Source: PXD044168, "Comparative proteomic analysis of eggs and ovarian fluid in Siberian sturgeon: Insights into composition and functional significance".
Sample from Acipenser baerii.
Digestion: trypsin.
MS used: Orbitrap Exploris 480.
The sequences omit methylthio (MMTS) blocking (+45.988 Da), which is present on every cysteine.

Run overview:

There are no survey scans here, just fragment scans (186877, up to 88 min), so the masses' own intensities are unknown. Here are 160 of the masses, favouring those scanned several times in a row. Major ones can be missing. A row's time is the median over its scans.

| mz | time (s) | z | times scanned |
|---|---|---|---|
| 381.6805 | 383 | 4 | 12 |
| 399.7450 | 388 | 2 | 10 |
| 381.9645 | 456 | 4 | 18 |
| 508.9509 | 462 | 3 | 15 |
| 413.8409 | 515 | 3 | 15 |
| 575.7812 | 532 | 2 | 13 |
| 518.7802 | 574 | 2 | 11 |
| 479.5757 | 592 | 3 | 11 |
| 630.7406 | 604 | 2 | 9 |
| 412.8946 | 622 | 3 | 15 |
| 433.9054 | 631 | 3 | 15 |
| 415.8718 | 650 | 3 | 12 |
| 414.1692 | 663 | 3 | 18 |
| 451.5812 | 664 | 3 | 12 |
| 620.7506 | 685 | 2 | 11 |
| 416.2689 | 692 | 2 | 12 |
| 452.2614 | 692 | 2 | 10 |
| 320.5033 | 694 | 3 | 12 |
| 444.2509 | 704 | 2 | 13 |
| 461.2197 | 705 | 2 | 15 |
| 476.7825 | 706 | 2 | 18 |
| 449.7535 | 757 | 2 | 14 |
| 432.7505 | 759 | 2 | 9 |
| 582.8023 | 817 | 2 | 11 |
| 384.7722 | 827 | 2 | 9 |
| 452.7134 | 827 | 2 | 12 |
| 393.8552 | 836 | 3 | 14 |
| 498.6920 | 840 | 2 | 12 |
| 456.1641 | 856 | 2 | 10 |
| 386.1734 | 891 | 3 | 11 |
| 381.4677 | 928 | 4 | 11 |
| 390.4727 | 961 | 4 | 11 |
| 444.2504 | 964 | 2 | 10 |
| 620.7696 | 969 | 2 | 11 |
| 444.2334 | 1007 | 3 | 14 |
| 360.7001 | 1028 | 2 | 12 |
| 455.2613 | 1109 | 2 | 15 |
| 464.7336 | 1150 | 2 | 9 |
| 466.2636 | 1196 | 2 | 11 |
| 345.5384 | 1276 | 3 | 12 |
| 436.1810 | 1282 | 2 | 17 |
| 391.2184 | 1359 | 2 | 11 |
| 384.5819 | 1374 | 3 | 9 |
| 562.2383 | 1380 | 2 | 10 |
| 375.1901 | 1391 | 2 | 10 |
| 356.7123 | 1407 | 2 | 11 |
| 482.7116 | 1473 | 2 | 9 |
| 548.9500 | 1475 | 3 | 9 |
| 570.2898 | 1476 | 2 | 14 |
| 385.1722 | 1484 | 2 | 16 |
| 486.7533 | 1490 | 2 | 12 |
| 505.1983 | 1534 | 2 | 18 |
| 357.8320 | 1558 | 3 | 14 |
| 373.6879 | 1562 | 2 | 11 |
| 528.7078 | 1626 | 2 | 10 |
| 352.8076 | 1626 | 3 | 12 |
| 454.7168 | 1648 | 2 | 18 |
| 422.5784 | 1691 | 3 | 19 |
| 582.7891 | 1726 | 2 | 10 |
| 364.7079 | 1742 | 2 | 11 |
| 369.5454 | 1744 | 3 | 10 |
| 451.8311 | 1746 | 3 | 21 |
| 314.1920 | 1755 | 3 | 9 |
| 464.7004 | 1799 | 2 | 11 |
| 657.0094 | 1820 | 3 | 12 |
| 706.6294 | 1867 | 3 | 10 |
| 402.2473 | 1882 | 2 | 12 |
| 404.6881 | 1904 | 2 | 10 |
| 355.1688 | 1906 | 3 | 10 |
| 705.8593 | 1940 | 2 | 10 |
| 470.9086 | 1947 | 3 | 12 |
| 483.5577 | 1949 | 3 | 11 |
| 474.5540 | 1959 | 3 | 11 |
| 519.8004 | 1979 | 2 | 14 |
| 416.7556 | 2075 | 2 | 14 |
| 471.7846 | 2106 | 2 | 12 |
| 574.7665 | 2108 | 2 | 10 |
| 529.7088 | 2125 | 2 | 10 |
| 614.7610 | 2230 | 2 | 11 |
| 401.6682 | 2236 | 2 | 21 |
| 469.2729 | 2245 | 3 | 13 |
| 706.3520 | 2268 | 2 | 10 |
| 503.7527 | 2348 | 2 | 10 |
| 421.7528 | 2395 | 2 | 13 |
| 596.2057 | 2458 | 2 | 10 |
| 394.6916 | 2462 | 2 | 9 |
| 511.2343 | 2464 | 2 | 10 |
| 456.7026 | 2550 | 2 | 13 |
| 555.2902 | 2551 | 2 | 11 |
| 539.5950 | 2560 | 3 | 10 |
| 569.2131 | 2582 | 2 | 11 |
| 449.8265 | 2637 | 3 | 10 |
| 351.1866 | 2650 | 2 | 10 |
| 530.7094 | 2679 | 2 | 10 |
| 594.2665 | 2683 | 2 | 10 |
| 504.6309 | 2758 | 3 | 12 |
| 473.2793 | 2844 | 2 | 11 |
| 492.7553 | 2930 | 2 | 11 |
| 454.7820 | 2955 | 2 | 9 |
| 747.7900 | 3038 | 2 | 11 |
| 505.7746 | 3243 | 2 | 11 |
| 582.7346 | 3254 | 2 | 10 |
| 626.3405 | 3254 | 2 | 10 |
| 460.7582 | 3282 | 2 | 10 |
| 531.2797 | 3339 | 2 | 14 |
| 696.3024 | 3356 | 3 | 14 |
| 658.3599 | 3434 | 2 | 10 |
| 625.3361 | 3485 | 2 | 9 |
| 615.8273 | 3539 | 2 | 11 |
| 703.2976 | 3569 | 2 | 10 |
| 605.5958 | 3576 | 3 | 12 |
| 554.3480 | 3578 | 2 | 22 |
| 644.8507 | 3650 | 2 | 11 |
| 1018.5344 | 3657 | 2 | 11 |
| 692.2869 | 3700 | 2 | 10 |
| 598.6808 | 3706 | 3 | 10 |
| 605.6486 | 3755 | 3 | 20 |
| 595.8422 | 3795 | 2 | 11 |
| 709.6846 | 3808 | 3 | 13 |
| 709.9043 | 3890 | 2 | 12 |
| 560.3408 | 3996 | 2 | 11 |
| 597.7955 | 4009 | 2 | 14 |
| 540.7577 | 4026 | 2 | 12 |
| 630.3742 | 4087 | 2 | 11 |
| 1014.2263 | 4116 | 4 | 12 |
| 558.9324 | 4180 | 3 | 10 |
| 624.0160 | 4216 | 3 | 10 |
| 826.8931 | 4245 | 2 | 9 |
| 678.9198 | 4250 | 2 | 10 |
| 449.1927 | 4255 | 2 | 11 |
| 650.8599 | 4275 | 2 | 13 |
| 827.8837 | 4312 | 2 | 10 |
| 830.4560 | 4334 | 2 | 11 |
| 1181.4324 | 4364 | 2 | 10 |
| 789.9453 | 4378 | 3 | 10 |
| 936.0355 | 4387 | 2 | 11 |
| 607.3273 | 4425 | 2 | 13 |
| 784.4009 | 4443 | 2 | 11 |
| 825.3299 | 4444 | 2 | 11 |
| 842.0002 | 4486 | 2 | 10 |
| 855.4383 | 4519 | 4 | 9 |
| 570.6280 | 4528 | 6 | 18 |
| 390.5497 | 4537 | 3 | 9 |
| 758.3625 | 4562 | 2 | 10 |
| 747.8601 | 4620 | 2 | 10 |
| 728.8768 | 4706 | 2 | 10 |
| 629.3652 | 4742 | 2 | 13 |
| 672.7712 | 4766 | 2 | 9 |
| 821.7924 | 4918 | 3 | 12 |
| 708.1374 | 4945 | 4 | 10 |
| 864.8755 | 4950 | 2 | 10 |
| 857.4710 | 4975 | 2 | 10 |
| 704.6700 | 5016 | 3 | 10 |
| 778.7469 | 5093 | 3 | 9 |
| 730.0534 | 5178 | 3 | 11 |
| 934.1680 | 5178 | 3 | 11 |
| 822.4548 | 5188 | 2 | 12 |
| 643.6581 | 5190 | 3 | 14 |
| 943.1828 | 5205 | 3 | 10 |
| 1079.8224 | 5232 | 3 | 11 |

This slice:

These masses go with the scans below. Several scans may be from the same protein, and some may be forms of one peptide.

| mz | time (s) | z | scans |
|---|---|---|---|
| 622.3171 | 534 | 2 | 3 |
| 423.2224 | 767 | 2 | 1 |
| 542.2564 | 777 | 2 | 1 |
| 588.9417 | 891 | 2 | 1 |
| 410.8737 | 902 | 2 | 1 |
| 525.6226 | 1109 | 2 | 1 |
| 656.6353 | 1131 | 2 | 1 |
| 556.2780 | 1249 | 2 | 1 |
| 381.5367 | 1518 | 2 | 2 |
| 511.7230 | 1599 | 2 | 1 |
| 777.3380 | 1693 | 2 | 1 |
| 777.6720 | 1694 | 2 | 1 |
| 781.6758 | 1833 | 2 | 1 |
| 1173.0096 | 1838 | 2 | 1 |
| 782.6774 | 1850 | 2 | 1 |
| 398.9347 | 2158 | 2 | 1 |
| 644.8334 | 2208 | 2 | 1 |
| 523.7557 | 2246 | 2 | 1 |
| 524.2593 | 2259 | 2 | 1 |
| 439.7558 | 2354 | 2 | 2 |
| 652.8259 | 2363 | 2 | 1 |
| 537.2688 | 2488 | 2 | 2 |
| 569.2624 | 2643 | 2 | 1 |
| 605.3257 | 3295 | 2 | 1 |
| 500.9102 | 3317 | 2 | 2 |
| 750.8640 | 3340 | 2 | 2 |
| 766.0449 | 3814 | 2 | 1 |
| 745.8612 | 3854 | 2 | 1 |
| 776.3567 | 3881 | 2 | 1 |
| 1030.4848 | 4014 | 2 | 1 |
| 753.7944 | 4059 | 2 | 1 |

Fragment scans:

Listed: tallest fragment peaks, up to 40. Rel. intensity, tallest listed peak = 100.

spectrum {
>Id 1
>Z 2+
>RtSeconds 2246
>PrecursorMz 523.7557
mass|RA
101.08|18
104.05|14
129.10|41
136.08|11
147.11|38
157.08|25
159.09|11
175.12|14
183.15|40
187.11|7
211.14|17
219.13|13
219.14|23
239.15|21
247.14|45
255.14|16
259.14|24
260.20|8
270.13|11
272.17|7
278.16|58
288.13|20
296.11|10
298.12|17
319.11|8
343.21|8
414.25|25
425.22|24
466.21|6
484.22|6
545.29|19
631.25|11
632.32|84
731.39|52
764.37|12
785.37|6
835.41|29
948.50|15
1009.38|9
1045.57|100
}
Peak labels: 175.12 -> y1, 272.17 -> y2, 343.21 -> y3, 414.25 -> y4, 545.29 -> y5, 632.32 -> y6, 731.39 -> y7, 255.14 -> y2-NH3, 298.12 -> b2-H2O, 484.22 -> b4-H2O, 288.13 -> a2, 104.05 -> immonium M
Leading candidate: EWVSMAAPR, 0.99
Protein: DNA replication licensing factor MCM2 (EOD39_17145, A0A444V465, Acipenser ruthenus)

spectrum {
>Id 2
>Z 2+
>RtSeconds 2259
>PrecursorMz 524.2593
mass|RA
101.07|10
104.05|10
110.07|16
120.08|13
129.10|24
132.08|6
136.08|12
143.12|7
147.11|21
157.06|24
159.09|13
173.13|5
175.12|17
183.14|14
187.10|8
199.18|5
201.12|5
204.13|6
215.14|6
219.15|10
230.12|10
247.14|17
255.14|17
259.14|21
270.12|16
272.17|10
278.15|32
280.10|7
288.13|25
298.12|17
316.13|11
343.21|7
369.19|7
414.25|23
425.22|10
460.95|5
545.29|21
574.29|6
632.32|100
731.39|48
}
Peak labels: 175.12 -> y1, 272.17 -> y2, 343.21 -> y3, 414.25 -> y4, 545.29 -> y5, 632.32 -> y6, 731.39 -> y7, 316.13 -> b2, 255.14 -> y2-NH3, 298.12 -> b2-H2O, 288.13 -> a2, 104.05 -> immonium M, 159.09 -> immonium W
Leading candidate: EWVSMAAPR with an M+1 precursor, 0.99
Protein: DNA replication licensing factor MCM2 (EOD39_17145, A0A444V465, Acipenser ruthenus)

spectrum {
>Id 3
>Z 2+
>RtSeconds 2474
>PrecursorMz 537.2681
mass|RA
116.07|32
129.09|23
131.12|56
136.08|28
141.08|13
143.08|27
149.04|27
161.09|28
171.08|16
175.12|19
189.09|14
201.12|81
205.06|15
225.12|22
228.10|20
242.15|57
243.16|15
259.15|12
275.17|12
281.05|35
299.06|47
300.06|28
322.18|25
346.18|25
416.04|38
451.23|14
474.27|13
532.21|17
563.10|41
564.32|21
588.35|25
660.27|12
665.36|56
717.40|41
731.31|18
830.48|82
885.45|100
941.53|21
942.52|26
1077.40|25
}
Peak labels: 175.12 -> y1, 451.23 -> y3, 564.32 -> y4, 665.36 -> y5, 885.45 -> y7, 189.09 -> b2, 171.08 -> b2-H2O, 161.09 -> a2, 136.08 -> immonium Y
Leading candidate: STGYTLEFR, 0.99
Protein: Fascin (EOD39_0281, A0A444UBF7, Acipenser ruthenus)

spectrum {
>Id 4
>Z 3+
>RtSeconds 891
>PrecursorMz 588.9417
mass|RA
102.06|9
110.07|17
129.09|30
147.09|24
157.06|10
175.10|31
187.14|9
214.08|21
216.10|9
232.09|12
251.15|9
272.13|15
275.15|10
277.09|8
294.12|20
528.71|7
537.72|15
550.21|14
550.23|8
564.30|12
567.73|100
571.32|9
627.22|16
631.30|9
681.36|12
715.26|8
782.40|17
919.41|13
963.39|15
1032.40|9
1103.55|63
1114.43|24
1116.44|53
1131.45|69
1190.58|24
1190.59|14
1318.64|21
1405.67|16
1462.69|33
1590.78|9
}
Peak labels: 681.36 -> y5, 782.40 -> y6, 1103.55 -> y9, 1190.58 -> y10, 1318.64 -> y12, 1405.67 -> y13, 1462.69 -> y14, 232.09 -> b3, 157.06 -> b2-H2O, 214.08 -> b3-H2O, 216.10 -> internal-SGA, 102.06 -> immonium E, 110.07 -> immonium H
Leading candidate: SSGAGSGASPSHTYETLR, 0.99
Protein: Delta(3,5)-Delta(2,4)-dienoyl-CoA isomerase, mitochondrial (ECH1, A0AAD8CGD4, Acipenser oxyrinchus)

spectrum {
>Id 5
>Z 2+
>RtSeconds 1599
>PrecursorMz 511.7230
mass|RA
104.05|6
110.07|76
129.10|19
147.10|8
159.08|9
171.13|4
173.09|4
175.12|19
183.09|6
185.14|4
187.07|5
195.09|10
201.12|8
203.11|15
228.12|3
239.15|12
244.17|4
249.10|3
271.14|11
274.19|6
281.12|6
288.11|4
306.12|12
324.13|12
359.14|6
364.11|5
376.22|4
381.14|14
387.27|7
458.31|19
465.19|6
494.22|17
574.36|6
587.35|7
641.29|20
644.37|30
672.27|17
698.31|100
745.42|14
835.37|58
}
Peak labels: 175.12 -> y1, 381.14 -> y3, 494.22 -> y4, 641.29 -> y5, 698.31 -> y6, 835.37 -> y7, 187.07 -> b2, 324.13 -> b3, 364.11 -> y3-NH3, 306.12 -> b3-H2O, 159.08 -> a2, 195.09 -> internal-HG, 110.07 -> immonium H
Leading candidate: GEHGFIGCR with an M+1 precursor, 0.99
Protein: Fascin (EOD39_0281, A0A444UBF7, Acipenser ruthenus)

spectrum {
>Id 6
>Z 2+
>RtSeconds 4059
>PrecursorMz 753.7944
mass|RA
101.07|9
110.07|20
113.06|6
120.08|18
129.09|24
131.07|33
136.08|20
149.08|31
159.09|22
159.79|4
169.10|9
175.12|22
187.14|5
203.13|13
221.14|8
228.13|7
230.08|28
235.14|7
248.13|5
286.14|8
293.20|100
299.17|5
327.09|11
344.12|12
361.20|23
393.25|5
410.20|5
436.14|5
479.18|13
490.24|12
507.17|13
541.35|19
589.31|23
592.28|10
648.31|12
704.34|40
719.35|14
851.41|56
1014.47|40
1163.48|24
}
Peak labels: 175.12 -> y1, 361.20 -> y2, 490.24 -> y3, 589.31 -> y4, 704.34 -> y5, 851.41 -> y6, 1014.47 -> y7, 1163.48 -> y8, 230.08 -> b2, 344.12 -> b3, 327.09 -> b3-NH3, 120.08 -> immonium F, 136.08 -> immonium Y, 159.09 -> immonium W
Leading candidate: NDNCYFDVEWR, 0.99
Protein: a variant or close relative of Fascin (EOD39_0281, A0A444UBF7, Acipenser ruthenus)

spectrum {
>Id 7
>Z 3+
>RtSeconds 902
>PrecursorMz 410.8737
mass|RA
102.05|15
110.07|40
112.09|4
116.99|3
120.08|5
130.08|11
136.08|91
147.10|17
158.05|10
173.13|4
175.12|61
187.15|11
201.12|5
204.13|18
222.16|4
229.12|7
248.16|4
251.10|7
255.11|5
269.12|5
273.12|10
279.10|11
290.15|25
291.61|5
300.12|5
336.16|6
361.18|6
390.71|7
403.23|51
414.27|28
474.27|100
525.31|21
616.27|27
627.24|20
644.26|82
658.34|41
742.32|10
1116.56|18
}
Peak labels: 175.12 -> y1, 290.15 -> y2, 403.23 -> y3, 474.27 -> y4, 1116.56 -> y9, 644.26 -> b5, 273.12 -> y2-NH3, 627.24 -> b5-NH3, 616.27 -> a5, 201.12 -> internal-ID-CO, 229.12 -> internal-ID, 102.05 -> immonium E, 112.09 -> immonium R-NH3
Leading candidate: NDREEIAIDR, 0.98
Protein: Fascin (EOD39_0281, A0A444UBF7, Acipenser ruthenus)

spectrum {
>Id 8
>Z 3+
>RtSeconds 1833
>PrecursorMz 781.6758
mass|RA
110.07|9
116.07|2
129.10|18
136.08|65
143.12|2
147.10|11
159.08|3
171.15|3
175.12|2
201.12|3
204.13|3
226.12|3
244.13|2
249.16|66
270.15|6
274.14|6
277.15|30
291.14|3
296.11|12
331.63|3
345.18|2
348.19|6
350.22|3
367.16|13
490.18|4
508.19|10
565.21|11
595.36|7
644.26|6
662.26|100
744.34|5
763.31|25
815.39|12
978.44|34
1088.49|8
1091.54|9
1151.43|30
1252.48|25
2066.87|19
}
Peak labels: 296.11 -> y2, 508.19 -> y4, 565.21 -> y5, 662.26 -> y6, 331.63 -> y6²⁺, 763.31 -> y7, 1151.43 -> y11, 1252.48 -> y12, 2066.87 -> y20, 277.15 -> b2, 348.19 -> b3, 978.44 -> b9, 1091.54 -> b10, 129.10 -> y1-H2O, 490.18 -> y4-H2O, 644.26 -> y6-H2O, 249.16 -> a2, 159.08 -> internal-TG, 244.13 -> internal-DK, 367.16 -> internal-PGPD, 136.08 -> immonium Y
Leading candidate: YLATDKDGNITGDSETPGPDCK, 0.90
Protein: Fascin (EOD39_0281, A0A444UBF7, Acipenser ruthenus)

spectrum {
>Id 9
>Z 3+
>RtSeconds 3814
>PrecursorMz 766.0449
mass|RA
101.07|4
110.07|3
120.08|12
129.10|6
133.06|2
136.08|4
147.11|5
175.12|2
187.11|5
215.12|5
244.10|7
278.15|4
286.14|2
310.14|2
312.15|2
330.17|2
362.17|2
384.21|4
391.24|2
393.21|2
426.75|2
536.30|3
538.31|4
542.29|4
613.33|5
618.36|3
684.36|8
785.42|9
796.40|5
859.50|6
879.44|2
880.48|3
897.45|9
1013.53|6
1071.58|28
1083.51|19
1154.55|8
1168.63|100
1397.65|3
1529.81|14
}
Peak labels: 147.11 -> y1, 278.15 -> y2, 391.24 -> y3, 538.31 -> y4, 796.40 -> y6, 1083.51 -> y9, 1154.55 -> y10, 1397.65 -> y12, 542.29 -> b5, 613.33 -> b6, 684.36 -> b7, 785.42 -> b8, 393.21 -> b8²⁺, 1013.53 -> b10, 129.10 -> y1-H2O, 879.44 -> y7-H2O, 384.21 -> b8-H2O²⁺, 880.48 -> b9-H2O, 312.15 -> internal-TID-H2O, 330.17 -> internal-TID, 101.07 -> immonium Q, 120.08 -> immonium F
Leading candidate: KN[+0.9840]GQLAATIDQAGETEEFLMK with an M+1 precursor, 0.85
Protein: Fascin (EOD39_0281, A0A444UBF7, Acipenser ruthenus)

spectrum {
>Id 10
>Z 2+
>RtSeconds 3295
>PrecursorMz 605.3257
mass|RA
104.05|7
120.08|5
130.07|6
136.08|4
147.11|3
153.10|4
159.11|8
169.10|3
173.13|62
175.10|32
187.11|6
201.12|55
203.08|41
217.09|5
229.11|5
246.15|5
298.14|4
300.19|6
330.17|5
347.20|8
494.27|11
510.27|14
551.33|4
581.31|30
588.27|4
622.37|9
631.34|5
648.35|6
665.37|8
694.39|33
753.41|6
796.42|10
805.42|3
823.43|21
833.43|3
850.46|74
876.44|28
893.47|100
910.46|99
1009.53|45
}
Peak labels: 347.20 -> y3, 510.27 -> y4, 581.31 -> y5, 694.39 -> y6, 823.43 -> y7, 910.46 -> y8, 1009.53 -> y9, 201.12 -> b2, 300.19 -> b3, 805.42 -> y7-H2O, 173.13 -> a2, 169.10 -> internal-VS-H2O, 187.11 -> internal-VS, 136.08 -> immonium Y
Leading candidate: SLVSELAYTAR, 0.99
Protein: Delta(3,5)-Delta(2,4)-dienoyl-CoA isomerase, mitochondrial (ECH1, A0AAD8CGD4, Acipenser oxyrinchus)

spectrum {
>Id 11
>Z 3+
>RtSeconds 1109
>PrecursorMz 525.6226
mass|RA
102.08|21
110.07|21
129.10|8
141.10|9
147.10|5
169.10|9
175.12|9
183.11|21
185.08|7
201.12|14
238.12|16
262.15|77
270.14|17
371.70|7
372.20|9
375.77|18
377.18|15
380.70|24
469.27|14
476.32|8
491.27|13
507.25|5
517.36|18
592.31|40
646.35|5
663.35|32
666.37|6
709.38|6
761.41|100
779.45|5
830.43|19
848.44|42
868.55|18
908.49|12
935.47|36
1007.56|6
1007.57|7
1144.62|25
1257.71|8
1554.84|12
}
Peak labels: 666.37 -> y5, 779.45 -> y6, 908.49 -> y7, 1007.56 -> y8, 1144.62 -> y9, 1257.71 -> y10, 129.10 -> y1-H2O, 592.31 -> b10-NH3²⁺, 110.07 -> immonium H
Leading candidate: ESVIHVELHRPEK with an M+2 precursor, 0.99
Protein: Delta(3,5)-Delta(2,4)-dienoyl-CoA isomerase, mitochondrial (ECH1, A0AAD8CGD4, Acipenser oxyrinchus)

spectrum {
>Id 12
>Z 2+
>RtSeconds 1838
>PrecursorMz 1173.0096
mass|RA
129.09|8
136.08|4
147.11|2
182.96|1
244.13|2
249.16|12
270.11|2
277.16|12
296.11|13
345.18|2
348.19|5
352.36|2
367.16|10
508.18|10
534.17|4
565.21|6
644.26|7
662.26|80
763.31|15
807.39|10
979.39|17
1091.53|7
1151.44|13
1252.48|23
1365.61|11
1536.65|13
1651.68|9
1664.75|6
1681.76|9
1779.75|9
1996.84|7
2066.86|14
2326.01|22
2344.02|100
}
Peak labels: 147.11 -> y1, 296.11 -> y2, 508.18 -> y4, 565.21 -> y5, 662.26 -> y6, 763.31 -> y7, 979.39 -> y9, 1151.44 -> y11, 1252.48 -> y12, 1536.65 -> y15, 1651.68 -> y16, 1779.75 -> y17, 2066.86 -> y20, 277.16 -> b2, 348.19 -> b3, 807.39 -> b7, 1091.53 -> b10, 1681.76 -> b16, 644.26 -> y6-H2O, 1664.75 -> b16-NH3, 249.16 -> a2, 244.13 -> internal-DK, 270.11 -> internal-GPD, 345.18 -> internal-TDK, 367.16 -> internal-PGPD, 136.08 -> immonium Y
Leading candidate: YLATDKDGNITGDSETPGPDCK with an M+2 precursor, 0.99
Protein: Fascin (EOD39_0281, A0A444UBF7, Acipenser ruthenus)

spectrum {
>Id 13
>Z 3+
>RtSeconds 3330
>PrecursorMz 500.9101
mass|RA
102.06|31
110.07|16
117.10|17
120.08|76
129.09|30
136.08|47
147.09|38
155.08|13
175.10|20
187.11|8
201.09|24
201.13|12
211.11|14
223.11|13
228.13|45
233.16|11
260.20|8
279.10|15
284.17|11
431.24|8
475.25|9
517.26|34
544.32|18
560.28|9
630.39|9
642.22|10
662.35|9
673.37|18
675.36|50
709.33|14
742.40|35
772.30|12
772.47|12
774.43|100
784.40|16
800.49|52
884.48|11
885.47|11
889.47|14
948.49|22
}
Peak labels: 431.24 -> y3, 560.28 -> y4, 673.37 -> y5, 948.49 -> y7, 784.40 -> y6-NH3, 102.06 -> immonium E, 110.07 -> immonium H, 120.08 -> immonium F, 136.08 -> immonium Y
Leading candidate: SSYDVFQLEFHK with an M+1 precursor, 0.90
Protein: Fascin (EOD39_0281, A0A444UBF7, Acipenser ruthenus)

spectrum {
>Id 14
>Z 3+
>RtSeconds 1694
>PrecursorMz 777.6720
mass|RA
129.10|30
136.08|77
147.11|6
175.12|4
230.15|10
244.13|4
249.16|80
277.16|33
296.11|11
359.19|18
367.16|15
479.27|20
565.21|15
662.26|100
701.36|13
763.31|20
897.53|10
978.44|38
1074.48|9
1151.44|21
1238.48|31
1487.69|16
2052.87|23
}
Peak labels: 147.11 -> y1, 296.11 -> y2, 565.21 -> y5, 662.26 -> y6, 763.31 -> y7, 1151.44 -> y11, 1238.48 -> y12, 2052.87 -> y20, 277.16 -> b2, 978.44 -> b9, 129.10 -> y1-H2O, 1074.48 -> y21-H2O²⁺, 249.16 -> a2, 244.13 -> internal-DK, 367.16 -> internal-PGPD, 136.08 -> immonium Y
Leading candidate: YLATDKDGNISGDSETPGPDCK with an M+2 precursor, 0.90
Protein: a variant or close relative of Fascin (EOD39_0281, A0A444UBF7, Acipenser ruthenus)

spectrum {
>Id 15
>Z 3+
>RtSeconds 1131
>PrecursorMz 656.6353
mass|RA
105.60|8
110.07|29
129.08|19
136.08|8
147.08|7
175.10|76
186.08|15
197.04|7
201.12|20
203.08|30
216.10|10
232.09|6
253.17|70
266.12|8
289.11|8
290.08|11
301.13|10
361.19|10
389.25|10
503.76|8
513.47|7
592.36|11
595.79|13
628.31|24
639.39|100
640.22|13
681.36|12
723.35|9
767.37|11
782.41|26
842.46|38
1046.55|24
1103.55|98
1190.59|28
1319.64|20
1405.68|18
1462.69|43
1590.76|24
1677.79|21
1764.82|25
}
Peak labels: 389.25 -> y3, 681.36 -> y5, 782.41 -> y6, 503.76 -> y8²⁺, 1103.55 -> y9, 1190.59 -> y10, 595.79 -> y10²⁺, 1405.68 -> y13, 1462.69 -> y14, 767.37 -> y15²⁺, 1590.76 -> y16, 1677.79 -> y17, 1764.82 -> y18, 203.08 -> b2, 723.35 -> y14-NH3²⁺, 216.10 -> internal-SGA, 232.09 -> internal-SSG, 110.07 -> immonium H, 136.08 -> immonium Y
Leading candidate: AMSSGAGSGASPSHTYETLR with an M+1 precursor, 0.99
Protein: Delta(3,5)-Delta(2,4)-dienoyl-CoA isomerase, mitochondrial (ECH1, A0AAD8CGD4, Acipenser oxyrinchus)

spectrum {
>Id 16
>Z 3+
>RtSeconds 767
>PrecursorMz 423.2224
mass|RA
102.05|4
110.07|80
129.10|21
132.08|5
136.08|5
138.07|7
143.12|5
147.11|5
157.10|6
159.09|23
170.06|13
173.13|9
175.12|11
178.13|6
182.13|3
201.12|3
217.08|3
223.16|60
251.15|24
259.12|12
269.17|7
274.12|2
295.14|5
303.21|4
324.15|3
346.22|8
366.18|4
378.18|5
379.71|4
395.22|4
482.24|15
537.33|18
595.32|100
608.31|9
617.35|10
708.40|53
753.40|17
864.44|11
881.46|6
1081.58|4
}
Peak labels: 175.12 -> y1, 303.21 -> y2, 537.33 -> y4, 269.17 -> y4²⁺, 753.40 -> y6, 881.46 -> y7, 1081.58 -> y9, 274.12 -> b2, 864.44 -> y7-NH3, 110.07 -> immonium H, 159.09 -> immonium W
Leading candidate: WSLQSEPHKR, 0.99
Protein: Fascin (EOD39_0281, A0A444UBF7, Acipenser ruthenus)

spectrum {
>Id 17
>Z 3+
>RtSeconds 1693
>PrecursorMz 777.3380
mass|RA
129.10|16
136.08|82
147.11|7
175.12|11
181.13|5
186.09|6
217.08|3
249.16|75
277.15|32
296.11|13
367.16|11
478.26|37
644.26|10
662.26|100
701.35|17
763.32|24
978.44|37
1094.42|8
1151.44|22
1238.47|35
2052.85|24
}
Peak labels: 147.11 -> y1, 296.11 -> y2, 662.26 -> y6, 763.32 -> y7, 1094.42 -> y10, 1151.44 -> y11, 1238.47 -> y12, 2052.85 -> y20, 277.15 -> b2, 978.44 -> b9, 129.10 -> y1-H2O, 644.26 -> y6-H2O, 249.16 -> a2, 217.08 -> internal-TD, 367.16 -> internal-PGPD, 136.08 -> immonium Y
Leading candidate: YLATDKDGNISGDSETPGPDCK with an M+1 precursor, 0.90
Protein: a variant or close relative of Fascin (EOD39_0281, A0A444UBF7, Acipenser ruthenus)

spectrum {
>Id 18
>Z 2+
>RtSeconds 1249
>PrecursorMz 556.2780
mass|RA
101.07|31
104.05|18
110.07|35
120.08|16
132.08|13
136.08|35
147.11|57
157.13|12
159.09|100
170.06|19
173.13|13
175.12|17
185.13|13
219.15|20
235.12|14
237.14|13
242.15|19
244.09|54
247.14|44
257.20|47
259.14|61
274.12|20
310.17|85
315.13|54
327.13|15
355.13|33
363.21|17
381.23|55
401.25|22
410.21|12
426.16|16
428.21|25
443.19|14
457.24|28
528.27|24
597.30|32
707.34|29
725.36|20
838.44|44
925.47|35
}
Compared with scan 16, this peptide measures about 156.10 Da lighter. Recurring here: scan 16's b2. Moved by the same mass: that scan's y2 to 147.11 (y1 here), y4 to 381.23 (y3 here), y6 to 597.30 (y5 here), y7 to 725.36 (y6 here), y9 to 925.47 (y8 here).
Peak labels: 147.11 -> y1, 381.23 -> y3, 597.30 -> y5, 725.36 -> y6, 838.44 -> y7, 925.47 -> y8, 274.12 -> b2, 363.21 -> y3-H2O, 707.34 -> y6-H2O, 101.07 -> immonium Q, 110.07 -> immonium H, 159.09 -> immonium W
Leading candidate: WSLQSEPHK, 0.99
Protein: Fascin (EOD39_0281, A0A444UBF7, Acipenser ruthenus)

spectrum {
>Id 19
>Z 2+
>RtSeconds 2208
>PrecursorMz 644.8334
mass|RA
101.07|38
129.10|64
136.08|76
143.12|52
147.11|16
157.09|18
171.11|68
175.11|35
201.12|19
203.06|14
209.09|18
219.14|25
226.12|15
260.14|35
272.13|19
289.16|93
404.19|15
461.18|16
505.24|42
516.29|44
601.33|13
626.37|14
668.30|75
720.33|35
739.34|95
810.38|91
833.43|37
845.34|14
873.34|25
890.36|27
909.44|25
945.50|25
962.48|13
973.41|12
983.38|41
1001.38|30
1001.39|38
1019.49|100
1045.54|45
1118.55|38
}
Peak labels: 147.11 -> y1, 720.33 -> y6, 833.43 -> y7, 1019.49 -> y9, 1118.55 -> y10, 171.11 -> b2, 143.12 -> a2
Leading candidate: VAVGELTDEDIK, 0.99
Protein: DNA replication licensing factor MCM2 (EOD39_17145, A0A444V465, Acipenser ruthenus)

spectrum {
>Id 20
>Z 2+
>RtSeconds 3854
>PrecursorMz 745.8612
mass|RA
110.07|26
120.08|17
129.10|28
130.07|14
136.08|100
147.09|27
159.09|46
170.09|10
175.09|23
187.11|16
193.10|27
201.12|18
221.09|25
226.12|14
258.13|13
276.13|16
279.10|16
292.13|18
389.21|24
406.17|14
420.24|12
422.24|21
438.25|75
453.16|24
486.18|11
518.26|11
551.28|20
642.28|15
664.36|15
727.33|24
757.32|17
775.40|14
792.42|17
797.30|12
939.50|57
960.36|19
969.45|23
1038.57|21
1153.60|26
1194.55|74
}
Peak labels: 422.24 -> y3, 551.28 -> y4, 664.36 -> y5, 792.42 -> y6, 939.50 -> y7, 1038.57 -> y8, 1153.60 -> y9, 453.16 -> b4, 775.40 -> y6-NH3, 518.26 -> internal-FQLE, 120.08 -> immonium F, 136.08 -> immonium Y
Leading candidate: SSYDVFQLEFQK, 0.99
Protein: a variant or close relative of Fascin (EOD39_0281, A0A444UBF7, Acipenser ruthenus)

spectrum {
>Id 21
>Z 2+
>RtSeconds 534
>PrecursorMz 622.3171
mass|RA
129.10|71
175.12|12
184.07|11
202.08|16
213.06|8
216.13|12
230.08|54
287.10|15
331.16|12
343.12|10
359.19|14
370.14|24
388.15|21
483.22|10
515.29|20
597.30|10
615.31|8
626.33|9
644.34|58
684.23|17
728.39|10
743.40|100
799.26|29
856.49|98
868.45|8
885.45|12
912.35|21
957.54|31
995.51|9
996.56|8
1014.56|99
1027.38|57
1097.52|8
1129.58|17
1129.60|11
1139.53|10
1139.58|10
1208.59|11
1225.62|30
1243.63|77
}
Peak labels: 359.19 -> y3, 515.29 -> y4, 644.34 -> y5, 743.40 -> y6, 856.49 -> y7, 957.54 -> y8, 1014.56 -> y9, 1129.58 -> y10, 230.08 -> b2, 287.10 -> b3, 388.15 -> b4, 885.45 -> b8, 1097.52 -> b10, 129.10 -> y1-H2O, 626.33 -> y5-H2O, 996.56 -> y9-H2O, 370.14 -> b4-H2O, 483.22 -> b5-H2O, 202.08 -> a2, 1243.63 -> precursor
Leading candidate: NDGTLVERPDK, 0.99
Protein: Fascin (EOD39_0281, A0A444UBF7, Acipenser ruthenus)

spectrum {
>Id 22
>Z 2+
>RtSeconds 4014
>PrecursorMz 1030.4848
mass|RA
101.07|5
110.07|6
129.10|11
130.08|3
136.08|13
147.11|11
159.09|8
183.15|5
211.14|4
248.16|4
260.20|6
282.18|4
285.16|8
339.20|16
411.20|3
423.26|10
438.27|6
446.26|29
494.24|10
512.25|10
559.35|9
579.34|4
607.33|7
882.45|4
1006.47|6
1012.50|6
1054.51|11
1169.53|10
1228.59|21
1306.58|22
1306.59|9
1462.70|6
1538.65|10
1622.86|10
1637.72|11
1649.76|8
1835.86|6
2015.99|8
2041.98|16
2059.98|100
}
Peak labels: 147.11 -> y1, 260.20 -> y2, 423.26 -> y3, 579.34 -> y5, 882.45 -> y8, 1054.51 -> y10, 1169.53 -> y11, 1306.59 -> y12, 1649.76 -> y15, 1835.86 -> y16, 411.20 -> b3, 512.25 -> b4, 1006.47 -> b8, 1538.65 -> b14, 1637.72 -> b15, 129.10 -> y1-H2O, 494.24 -> b4-H2O, 607.33 -> b5-H2O, 101.07 -> immonium Q, 110.07 -> immonium H, 136.08 -> immonium Y, 159.09 -> immonium W
Leading candidate: [-17.0265]-QIWTLEHDGDESSGVYLK, 0.99
Protein: Fascin (EOD39_0281, A0A444UBF7, Acipenser ruthenus)

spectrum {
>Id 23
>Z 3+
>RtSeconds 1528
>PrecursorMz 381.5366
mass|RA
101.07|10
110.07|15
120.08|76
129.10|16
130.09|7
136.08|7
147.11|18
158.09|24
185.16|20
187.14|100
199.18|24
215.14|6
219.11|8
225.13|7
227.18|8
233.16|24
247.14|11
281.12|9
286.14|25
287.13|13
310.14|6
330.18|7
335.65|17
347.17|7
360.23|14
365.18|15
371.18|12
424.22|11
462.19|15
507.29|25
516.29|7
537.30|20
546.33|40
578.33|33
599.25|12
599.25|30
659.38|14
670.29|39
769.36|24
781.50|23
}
Peak labels: 347.17 -> y3, 462.19 -> y4, 599.25 -> y5, 670.29 -> y6, 335.65 -> y6²⁺, 769.36 -> y7, 158.09 -> y1-NH3, 233.16 -> a2, 110.07 -> immonium H, 120.08 -> immonium F
Leading candidate: FIIVAHDDGR, 0.90
Protein: Fascin (EOD39_0281, A0A444UBF7, Acipenser ruthenus)

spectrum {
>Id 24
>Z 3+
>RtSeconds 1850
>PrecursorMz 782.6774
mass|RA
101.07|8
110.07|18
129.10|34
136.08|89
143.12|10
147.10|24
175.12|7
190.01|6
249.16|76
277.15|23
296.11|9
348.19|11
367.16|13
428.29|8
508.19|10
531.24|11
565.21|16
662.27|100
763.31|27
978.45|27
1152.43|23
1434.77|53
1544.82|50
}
Peak labels: 296.11 -> y2, 508.19 -> y4, 565.21 -> y5, 662.27 -> y6, 763.31 -> y7, 277.15 -> b2, 348.19 -> b3, 978.45 -> b9, 129.10 -> y1-H2O, 249.16 -> a2, 367.16 -> internal-PGPD, 136.08 -> immonium Y
Leading candidate: YLATDKDGNITGDSETPGPDCK with an M+3 precursor, 0.90
Protein: Fascin (EOD39_0281, A0A444UBF7, Acipenser ruthenus)

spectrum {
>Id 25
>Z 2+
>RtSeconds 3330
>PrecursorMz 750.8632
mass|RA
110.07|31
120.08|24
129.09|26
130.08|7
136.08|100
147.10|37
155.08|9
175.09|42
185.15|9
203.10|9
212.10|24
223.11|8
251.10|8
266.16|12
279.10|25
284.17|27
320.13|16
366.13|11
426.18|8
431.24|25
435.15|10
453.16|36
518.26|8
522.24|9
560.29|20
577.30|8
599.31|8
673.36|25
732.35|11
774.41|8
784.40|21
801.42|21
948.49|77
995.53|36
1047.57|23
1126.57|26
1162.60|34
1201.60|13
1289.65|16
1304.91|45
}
Peak labels: 284.17 -> y2, 431.24 -> y3, 560.29 -> y4, 673.36 -> y5, 801.42 -> y6, 948.49 -> y7, 1047.57 -> y8, 1162.60 -> y9, 453.16 -> b4, 266.16 -> y2-H2O, 784.40 -> y6-NH3, 320.13 -> b3-H2O, 435.15 -> b4-H2O, 223.11 -> internal-SY-CO, 251.10 -> internal-SY, 279.10 -> internal-YD, 366.13 -> internal-SYD, 518.26 -> internal-FQLE, 110.07 -> immonium H, 120.08 -> immonium F, 136.08 -> immonium Y
Leading candidate: SSYDVFQLEFHK with an M+1 precursor, 0.99
Protein: Fascin (EOD39_0281, A0A444UBF7, Acipenser ruthenus)

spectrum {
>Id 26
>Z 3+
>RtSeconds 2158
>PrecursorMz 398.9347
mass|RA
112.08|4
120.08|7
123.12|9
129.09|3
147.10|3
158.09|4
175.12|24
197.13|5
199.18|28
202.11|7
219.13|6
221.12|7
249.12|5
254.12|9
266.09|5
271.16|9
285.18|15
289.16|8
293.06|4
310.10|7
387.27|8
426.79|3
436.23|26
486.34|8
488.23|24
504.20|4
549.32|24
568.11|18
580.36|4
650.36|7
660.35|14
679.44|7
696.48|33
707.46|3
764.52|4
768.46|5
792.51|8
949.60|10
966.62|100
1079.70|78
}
Peak labels: 175.12 -> y1, 387.27 -> y3, 486.34 -> y4, 696.48 -> y6, 426.79 -> y7²⁺, 966.62 -> y8, 1079.70 -> y9, 707.46 -> b6, 158.09 -> y1-NH3, 949.60 -> y8-NH3, 199.18 -> a2
Leading candidate: LINRPIVVLR with an M+2 precursor, 0.99
Protein: Fascin (EOD39_0281, A0A444UBF7, Acipenser ruthenus)

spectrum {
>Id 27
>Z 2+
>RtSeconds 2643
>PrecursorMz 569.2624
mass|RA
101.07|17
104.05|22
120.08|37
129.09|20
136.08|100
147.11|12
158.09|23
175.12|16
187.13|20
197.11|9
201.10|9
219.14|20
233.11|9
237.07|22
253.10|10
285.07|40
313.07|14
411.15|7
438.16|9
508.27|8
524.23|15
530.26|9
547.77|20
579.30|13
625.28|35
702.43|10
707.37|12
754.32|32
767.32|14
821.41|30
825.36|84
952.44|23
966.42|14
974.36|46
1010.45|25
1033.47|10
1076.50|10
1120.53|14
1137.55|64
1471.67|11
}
Peak labels: 175.12 -> y1, 508.27 -> y3, 579.30 -> y4, 707.37 -> y5, 821.41 -> y6, 952.44 -> y7, 158.09 -> a2, 101.07 -> immonium Q, 104.05 -> immonium M, 120.08 -> immonium F
Leading candidate: NAMNQAFWR, 0.90
Protein: Delta(3,5)-Delta(2,4)-dienoyl-CoA isomerase, mitochondrial (ECH1, A0AAD8CGD4, Acipenser oxyrinchus)

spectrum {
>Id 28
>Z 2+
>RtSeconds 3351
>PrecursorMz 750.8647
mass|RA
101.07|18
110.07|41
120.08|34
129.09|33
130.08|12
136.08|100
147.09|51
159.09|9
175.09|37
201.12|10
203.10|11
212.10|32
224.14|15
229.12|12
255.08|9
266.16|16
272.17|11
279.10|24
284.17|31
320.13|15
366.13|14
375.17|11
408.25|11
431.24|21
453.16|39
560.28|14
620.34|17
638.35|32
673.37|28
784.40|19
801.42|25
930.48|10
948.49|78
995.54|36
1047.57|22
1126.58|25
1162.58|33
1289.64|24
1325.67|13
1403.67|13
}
Peak labels: 284.17 -> y2, 431.24 -> y3, 560.28 -> y4, 673.37 -> y5, 801.42 -> y6, 948.49 -> y7, 1047.57 -> y8, 1162.58 -> y9, 1325.67 -> y10, 453.16 -> b4, 130.08 -> y1-NH3, 266.16 -> y2-H2O, 784.40 -> y6-NH3, 930.48 -> y7-H2O, 320.13 -> b3-H2O, 279.10 -> internal-YD, 366.13 -> internal-SYD, 101.07 -> immonium Q, 110.07 -> immonium H, 120.08 -> immonium F, 136.08 -> immonium Y
Leading candidate: SSYDVFQLEFHK with an M+1 precursor, 0.99
Protein: Fascin (EOD39_0281, A0A444UBF7, Acipenser ruthenus)

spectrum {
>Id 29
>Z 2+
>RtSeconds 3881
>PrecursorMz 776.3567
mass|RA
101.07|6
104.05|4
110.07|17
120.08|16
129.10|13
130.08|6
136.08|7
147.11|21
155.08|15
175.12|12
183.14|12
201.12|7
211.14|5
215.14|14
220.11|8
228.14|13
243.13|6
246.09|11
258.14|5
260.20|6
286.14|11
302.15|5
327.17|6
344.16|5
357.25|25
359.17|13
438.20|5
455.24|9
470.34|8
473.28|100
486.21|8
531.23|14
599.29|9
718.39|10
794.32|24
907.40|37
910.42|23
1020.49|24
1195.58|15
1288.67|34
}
Peak labels: 147.11 -> y1, 473.28 -> y5, 794.32 -> y8, 907.40 -> y9, 1020.49 -> y10, 286.14 -> b3, 531.23 -> b5, 129.10 -> y1-H2O, 201.12 -> y2-NH3, 258.14 -> a3, 155.08 -> internal-PG, 228.14 -> internal-IN, 246.09 -> internal-NM, 327.17 -> internal-PGTA, 359.17 -> internal-INM, 104.05 -> immonium M
Leading candidate: GDINMLLCGDPGTAK with an M+1 precursor, 0.90
Protein: DNA replication licensing factor MCM2 (EOD39_17145, A0A444V465, Acipenser ruthenus)

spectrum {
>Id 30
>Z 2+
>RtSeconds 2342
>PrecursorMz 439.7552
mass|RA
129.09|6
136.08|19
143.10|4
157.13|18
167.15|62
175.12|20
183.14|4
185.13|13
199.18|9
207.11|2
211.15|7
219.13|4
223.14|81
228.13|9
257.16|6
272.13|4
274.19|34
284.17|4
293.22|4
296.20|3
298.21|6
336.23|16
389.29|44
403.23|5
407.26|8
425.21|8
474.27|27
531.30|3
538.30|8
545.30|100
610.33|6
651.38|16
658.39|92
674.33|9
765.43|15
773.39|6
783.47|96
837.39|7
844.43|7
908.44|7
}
Peak labels: 175.12 -> y1, 425.21 -> y3, 538.30 -> y4, 651.38 -> y5, 765.43 -> y6, 228.13 -> b2, 136.08 -> immonium Y
Leading candidate: INLLYSR, 0.90
Protein: Delta(3,5)-Delta(2,4)-dienoyl-CoA isomerase, mitochondrial (ECH1, A0AAD8CGD4, Acipenser oxyrinchus)

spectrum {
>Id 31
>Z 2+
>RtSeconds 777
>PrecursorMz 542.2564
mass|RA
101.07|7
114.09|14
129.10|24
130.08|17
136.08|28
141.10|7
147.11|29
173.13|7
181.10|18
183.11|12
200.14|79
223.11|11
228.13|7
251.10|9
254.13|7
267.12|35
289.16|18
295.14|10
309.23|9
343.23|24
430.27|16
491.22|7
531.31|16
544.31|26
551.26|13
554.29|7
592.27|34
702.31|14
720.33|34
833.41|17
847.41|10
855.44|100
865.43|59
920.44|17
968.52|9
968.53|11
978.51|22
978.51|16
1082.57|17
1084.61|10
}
Peak labels: 289.16 -> y2, 491.22 -> y4, 592.27 -> y5, 720.33 -> y6, 833.41 -> y7, 920.44 -> y8, 251.10 -> b2, 702.31 -> y6-H2O, 223.11 -> a2, 101.07 -> immonium Q, 136.08 -> immonium Y
Leading candidate: YSIQTSDNR, 0.99
Protein: Fascin (EOD39_0281, A0A444UBF7, Acipenser ruthenus)

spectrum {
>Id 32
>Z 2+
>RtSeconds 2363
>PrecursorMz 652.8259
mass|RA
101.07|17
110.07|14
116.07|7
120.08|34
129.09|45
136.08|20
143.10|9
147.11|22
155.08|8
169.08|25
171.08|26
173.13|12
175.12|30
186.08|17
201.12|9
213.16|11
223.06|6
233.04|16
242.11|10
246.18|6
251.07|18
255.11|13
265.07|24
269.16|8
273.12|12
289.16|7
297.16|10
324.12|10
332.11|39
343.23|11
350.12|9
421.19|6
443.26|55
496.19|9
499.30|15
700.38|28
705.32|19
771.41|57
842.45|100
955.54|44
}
Peak labels: 175.12 -> y1, 289.16 -> y3, 499.30 -> y5, 700.38 -> y7, 771.41 -> y8, 842.45 -> y9, 955.54 -> y10, 350.12 -> b3, 233.04 -> b2-H2O, 332.11 -> b3-H2O, 223.06 -> a2, 173.13 -> internal-TV-CO, 201.12 -> internal-TV, 213.16 -> internal-VI, 255.11 -> internal-ASN-H2O, 273.12 -> internal-ASN
Leading candidate: CTVIAASNPIGGR, 0.99
Protein: DNA replication licensing factor MCM2 (EOD39_17145, A0A444V465, Acipenser ruthenus)

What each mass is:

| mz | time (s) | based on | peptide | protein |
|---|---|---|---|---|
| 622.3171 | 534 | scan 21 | NDGTLVERPDK | Fascin (A0A444UBF7) |
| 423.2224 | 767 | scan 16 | WSLQSEPHKR | Fascin (A0A444UBF7) |
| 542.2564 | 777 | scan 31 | YSIQTSDNR | Fascin (A0A444UBF7) |
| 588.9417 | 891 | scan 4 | SSGAGSGASPSHTYETLR | ECH1 |
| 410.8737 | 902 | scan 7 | NDREEIAIDR | Fascin (A0A444UBF7) |
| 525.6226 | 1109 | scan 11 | ESVIHVELHRPEK with an M+2 precursor | ECH1 |
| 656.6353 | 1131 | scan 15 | AMSSGAGSGASPSHTYETLR with an M+1 precursor | ECH1 |
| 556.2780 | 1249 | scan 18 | WSLQSEPHK | Fascin (A0A444UBF7) |
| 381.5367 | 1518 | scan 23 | FIIVAHDDGR | Fascin (A0A444UBF7) |
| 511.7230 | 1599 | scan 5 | GEHGFIGCR with an M+1 precursor | Fascin (A0A444UBF7) |
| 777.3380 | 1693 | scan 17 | YLATDKDGNISGDSETPGPDCK with an M+1 precursor | a variant or close relative of Fascin (A0A444UBF7) |
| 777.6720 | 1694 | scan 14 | YLATDKDGNISGDSETPGPDCK with an M+2 precursor | a variant or close relative of Fascin (A0A444UBF7) |
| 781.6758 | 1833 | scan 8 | YLATDKDGNITGDSETPGPDCK | Fascin (A0A444UBF7) |
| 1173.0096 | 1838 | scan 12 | YLATDKDGNITGDSETPGPDCK with an M+2 precursor | Fascin (A0A444UBF7) |
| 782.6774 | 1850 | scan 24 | YLATDKDGNITGDSETPGPDCK with an M+3 precursor | Fascin (A0A444UBF7) |
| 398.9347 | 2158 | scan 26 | LINRPIVVLR with an M+2 precursor | Fascin (A0A444UBF7) |
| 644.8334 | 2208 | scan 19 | VAVGELTDEDIK | DNA replication licensing factor MCM2 (A0A444V465) |
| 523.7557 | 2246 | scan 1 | EWVSMAAPR | DNA replication licensing factor MCM2 (A0A444V465) |
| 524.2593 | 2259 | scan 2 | EWVSMAAPR with an M+1 precursor | DNA replication licensing factor MCM2 (A0A444V465) |
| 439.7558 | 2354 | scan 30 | INLLYSR | ECH1 |
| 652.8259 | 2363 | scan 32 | CTVIAASNPIGGR | DNA replication licensing factor MCM2 (A0A444V465) |
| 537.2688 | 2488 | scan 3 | STGYTLEFR | Fascin (A0A444UBF7) |
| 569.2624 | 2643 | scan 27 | NAMNQAFWR | ECH1 |
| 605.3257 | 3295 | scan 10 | SLVSELAYTAR | ECH1 |
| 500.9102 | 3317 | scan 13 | SSYDVFQLEFHK with an M+1 precursor | Fascin (A0A444UBF7) |
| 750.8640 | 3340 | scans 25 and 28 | SSYDVFQLEFHK with an M+1 precursor | Fascin (A0A444UBF7) |
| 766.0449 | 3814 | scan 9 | KN[+0.9840]GQLAATIDQAGETEEFLMK with an M+1 precursor | Fascin (A0A444UBF7) |
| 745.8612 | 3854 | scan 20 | SSYDVFQLEFQK | a variant or close relative of Fascin (A0A444UBF7) |
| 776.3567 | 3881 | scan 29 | GDINMLLCGDPGTAK with an M+1 precursor | DNA replication licensing factor MCM2 (A0A444V465) |
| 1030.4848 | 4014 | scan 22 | [-17.0265]-QIWTLEHDGDESSGVYLK | Fascin (A0A444UBF7) |
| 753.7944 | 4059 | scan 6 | NDNCYFDVEWR | a variant or close relative of Fascin (A0A444UBF7) |

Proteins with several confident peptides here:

- Scans 1, 2, 19, 29 and 32: 4 peptides of DNA replication licensing factor MCM2 (EOD39_17145, A0A444V465, Acipenser ruthenus). These scans cover residues 164-172, 431-442, 495-509 and 604-616 of its 874 residues.
- Scans 3, 5, 6, 7, 8, 9, 12, 13, 14, 16, 17, 18, 20, 21, 22, 23, 24, 25, 26, 28 and 31: 16 peptides of Fascin (EOD39_0281, A0A444UBF7, Acipenser ruthenus) or of its close relatives.
- Scans 4, 10, 11, 15, 27 and 30: 6 peptides of Delta(3,5)-Delta(2,4)-dienoyl-CoA isomerase, mitochondrial (ECH1, A0AAD8CGD4, Acipenser oxyrinchus). These scans cover residues 26-45, 51-63, 65-73, 206-216 and 263-269 of its 314 residues.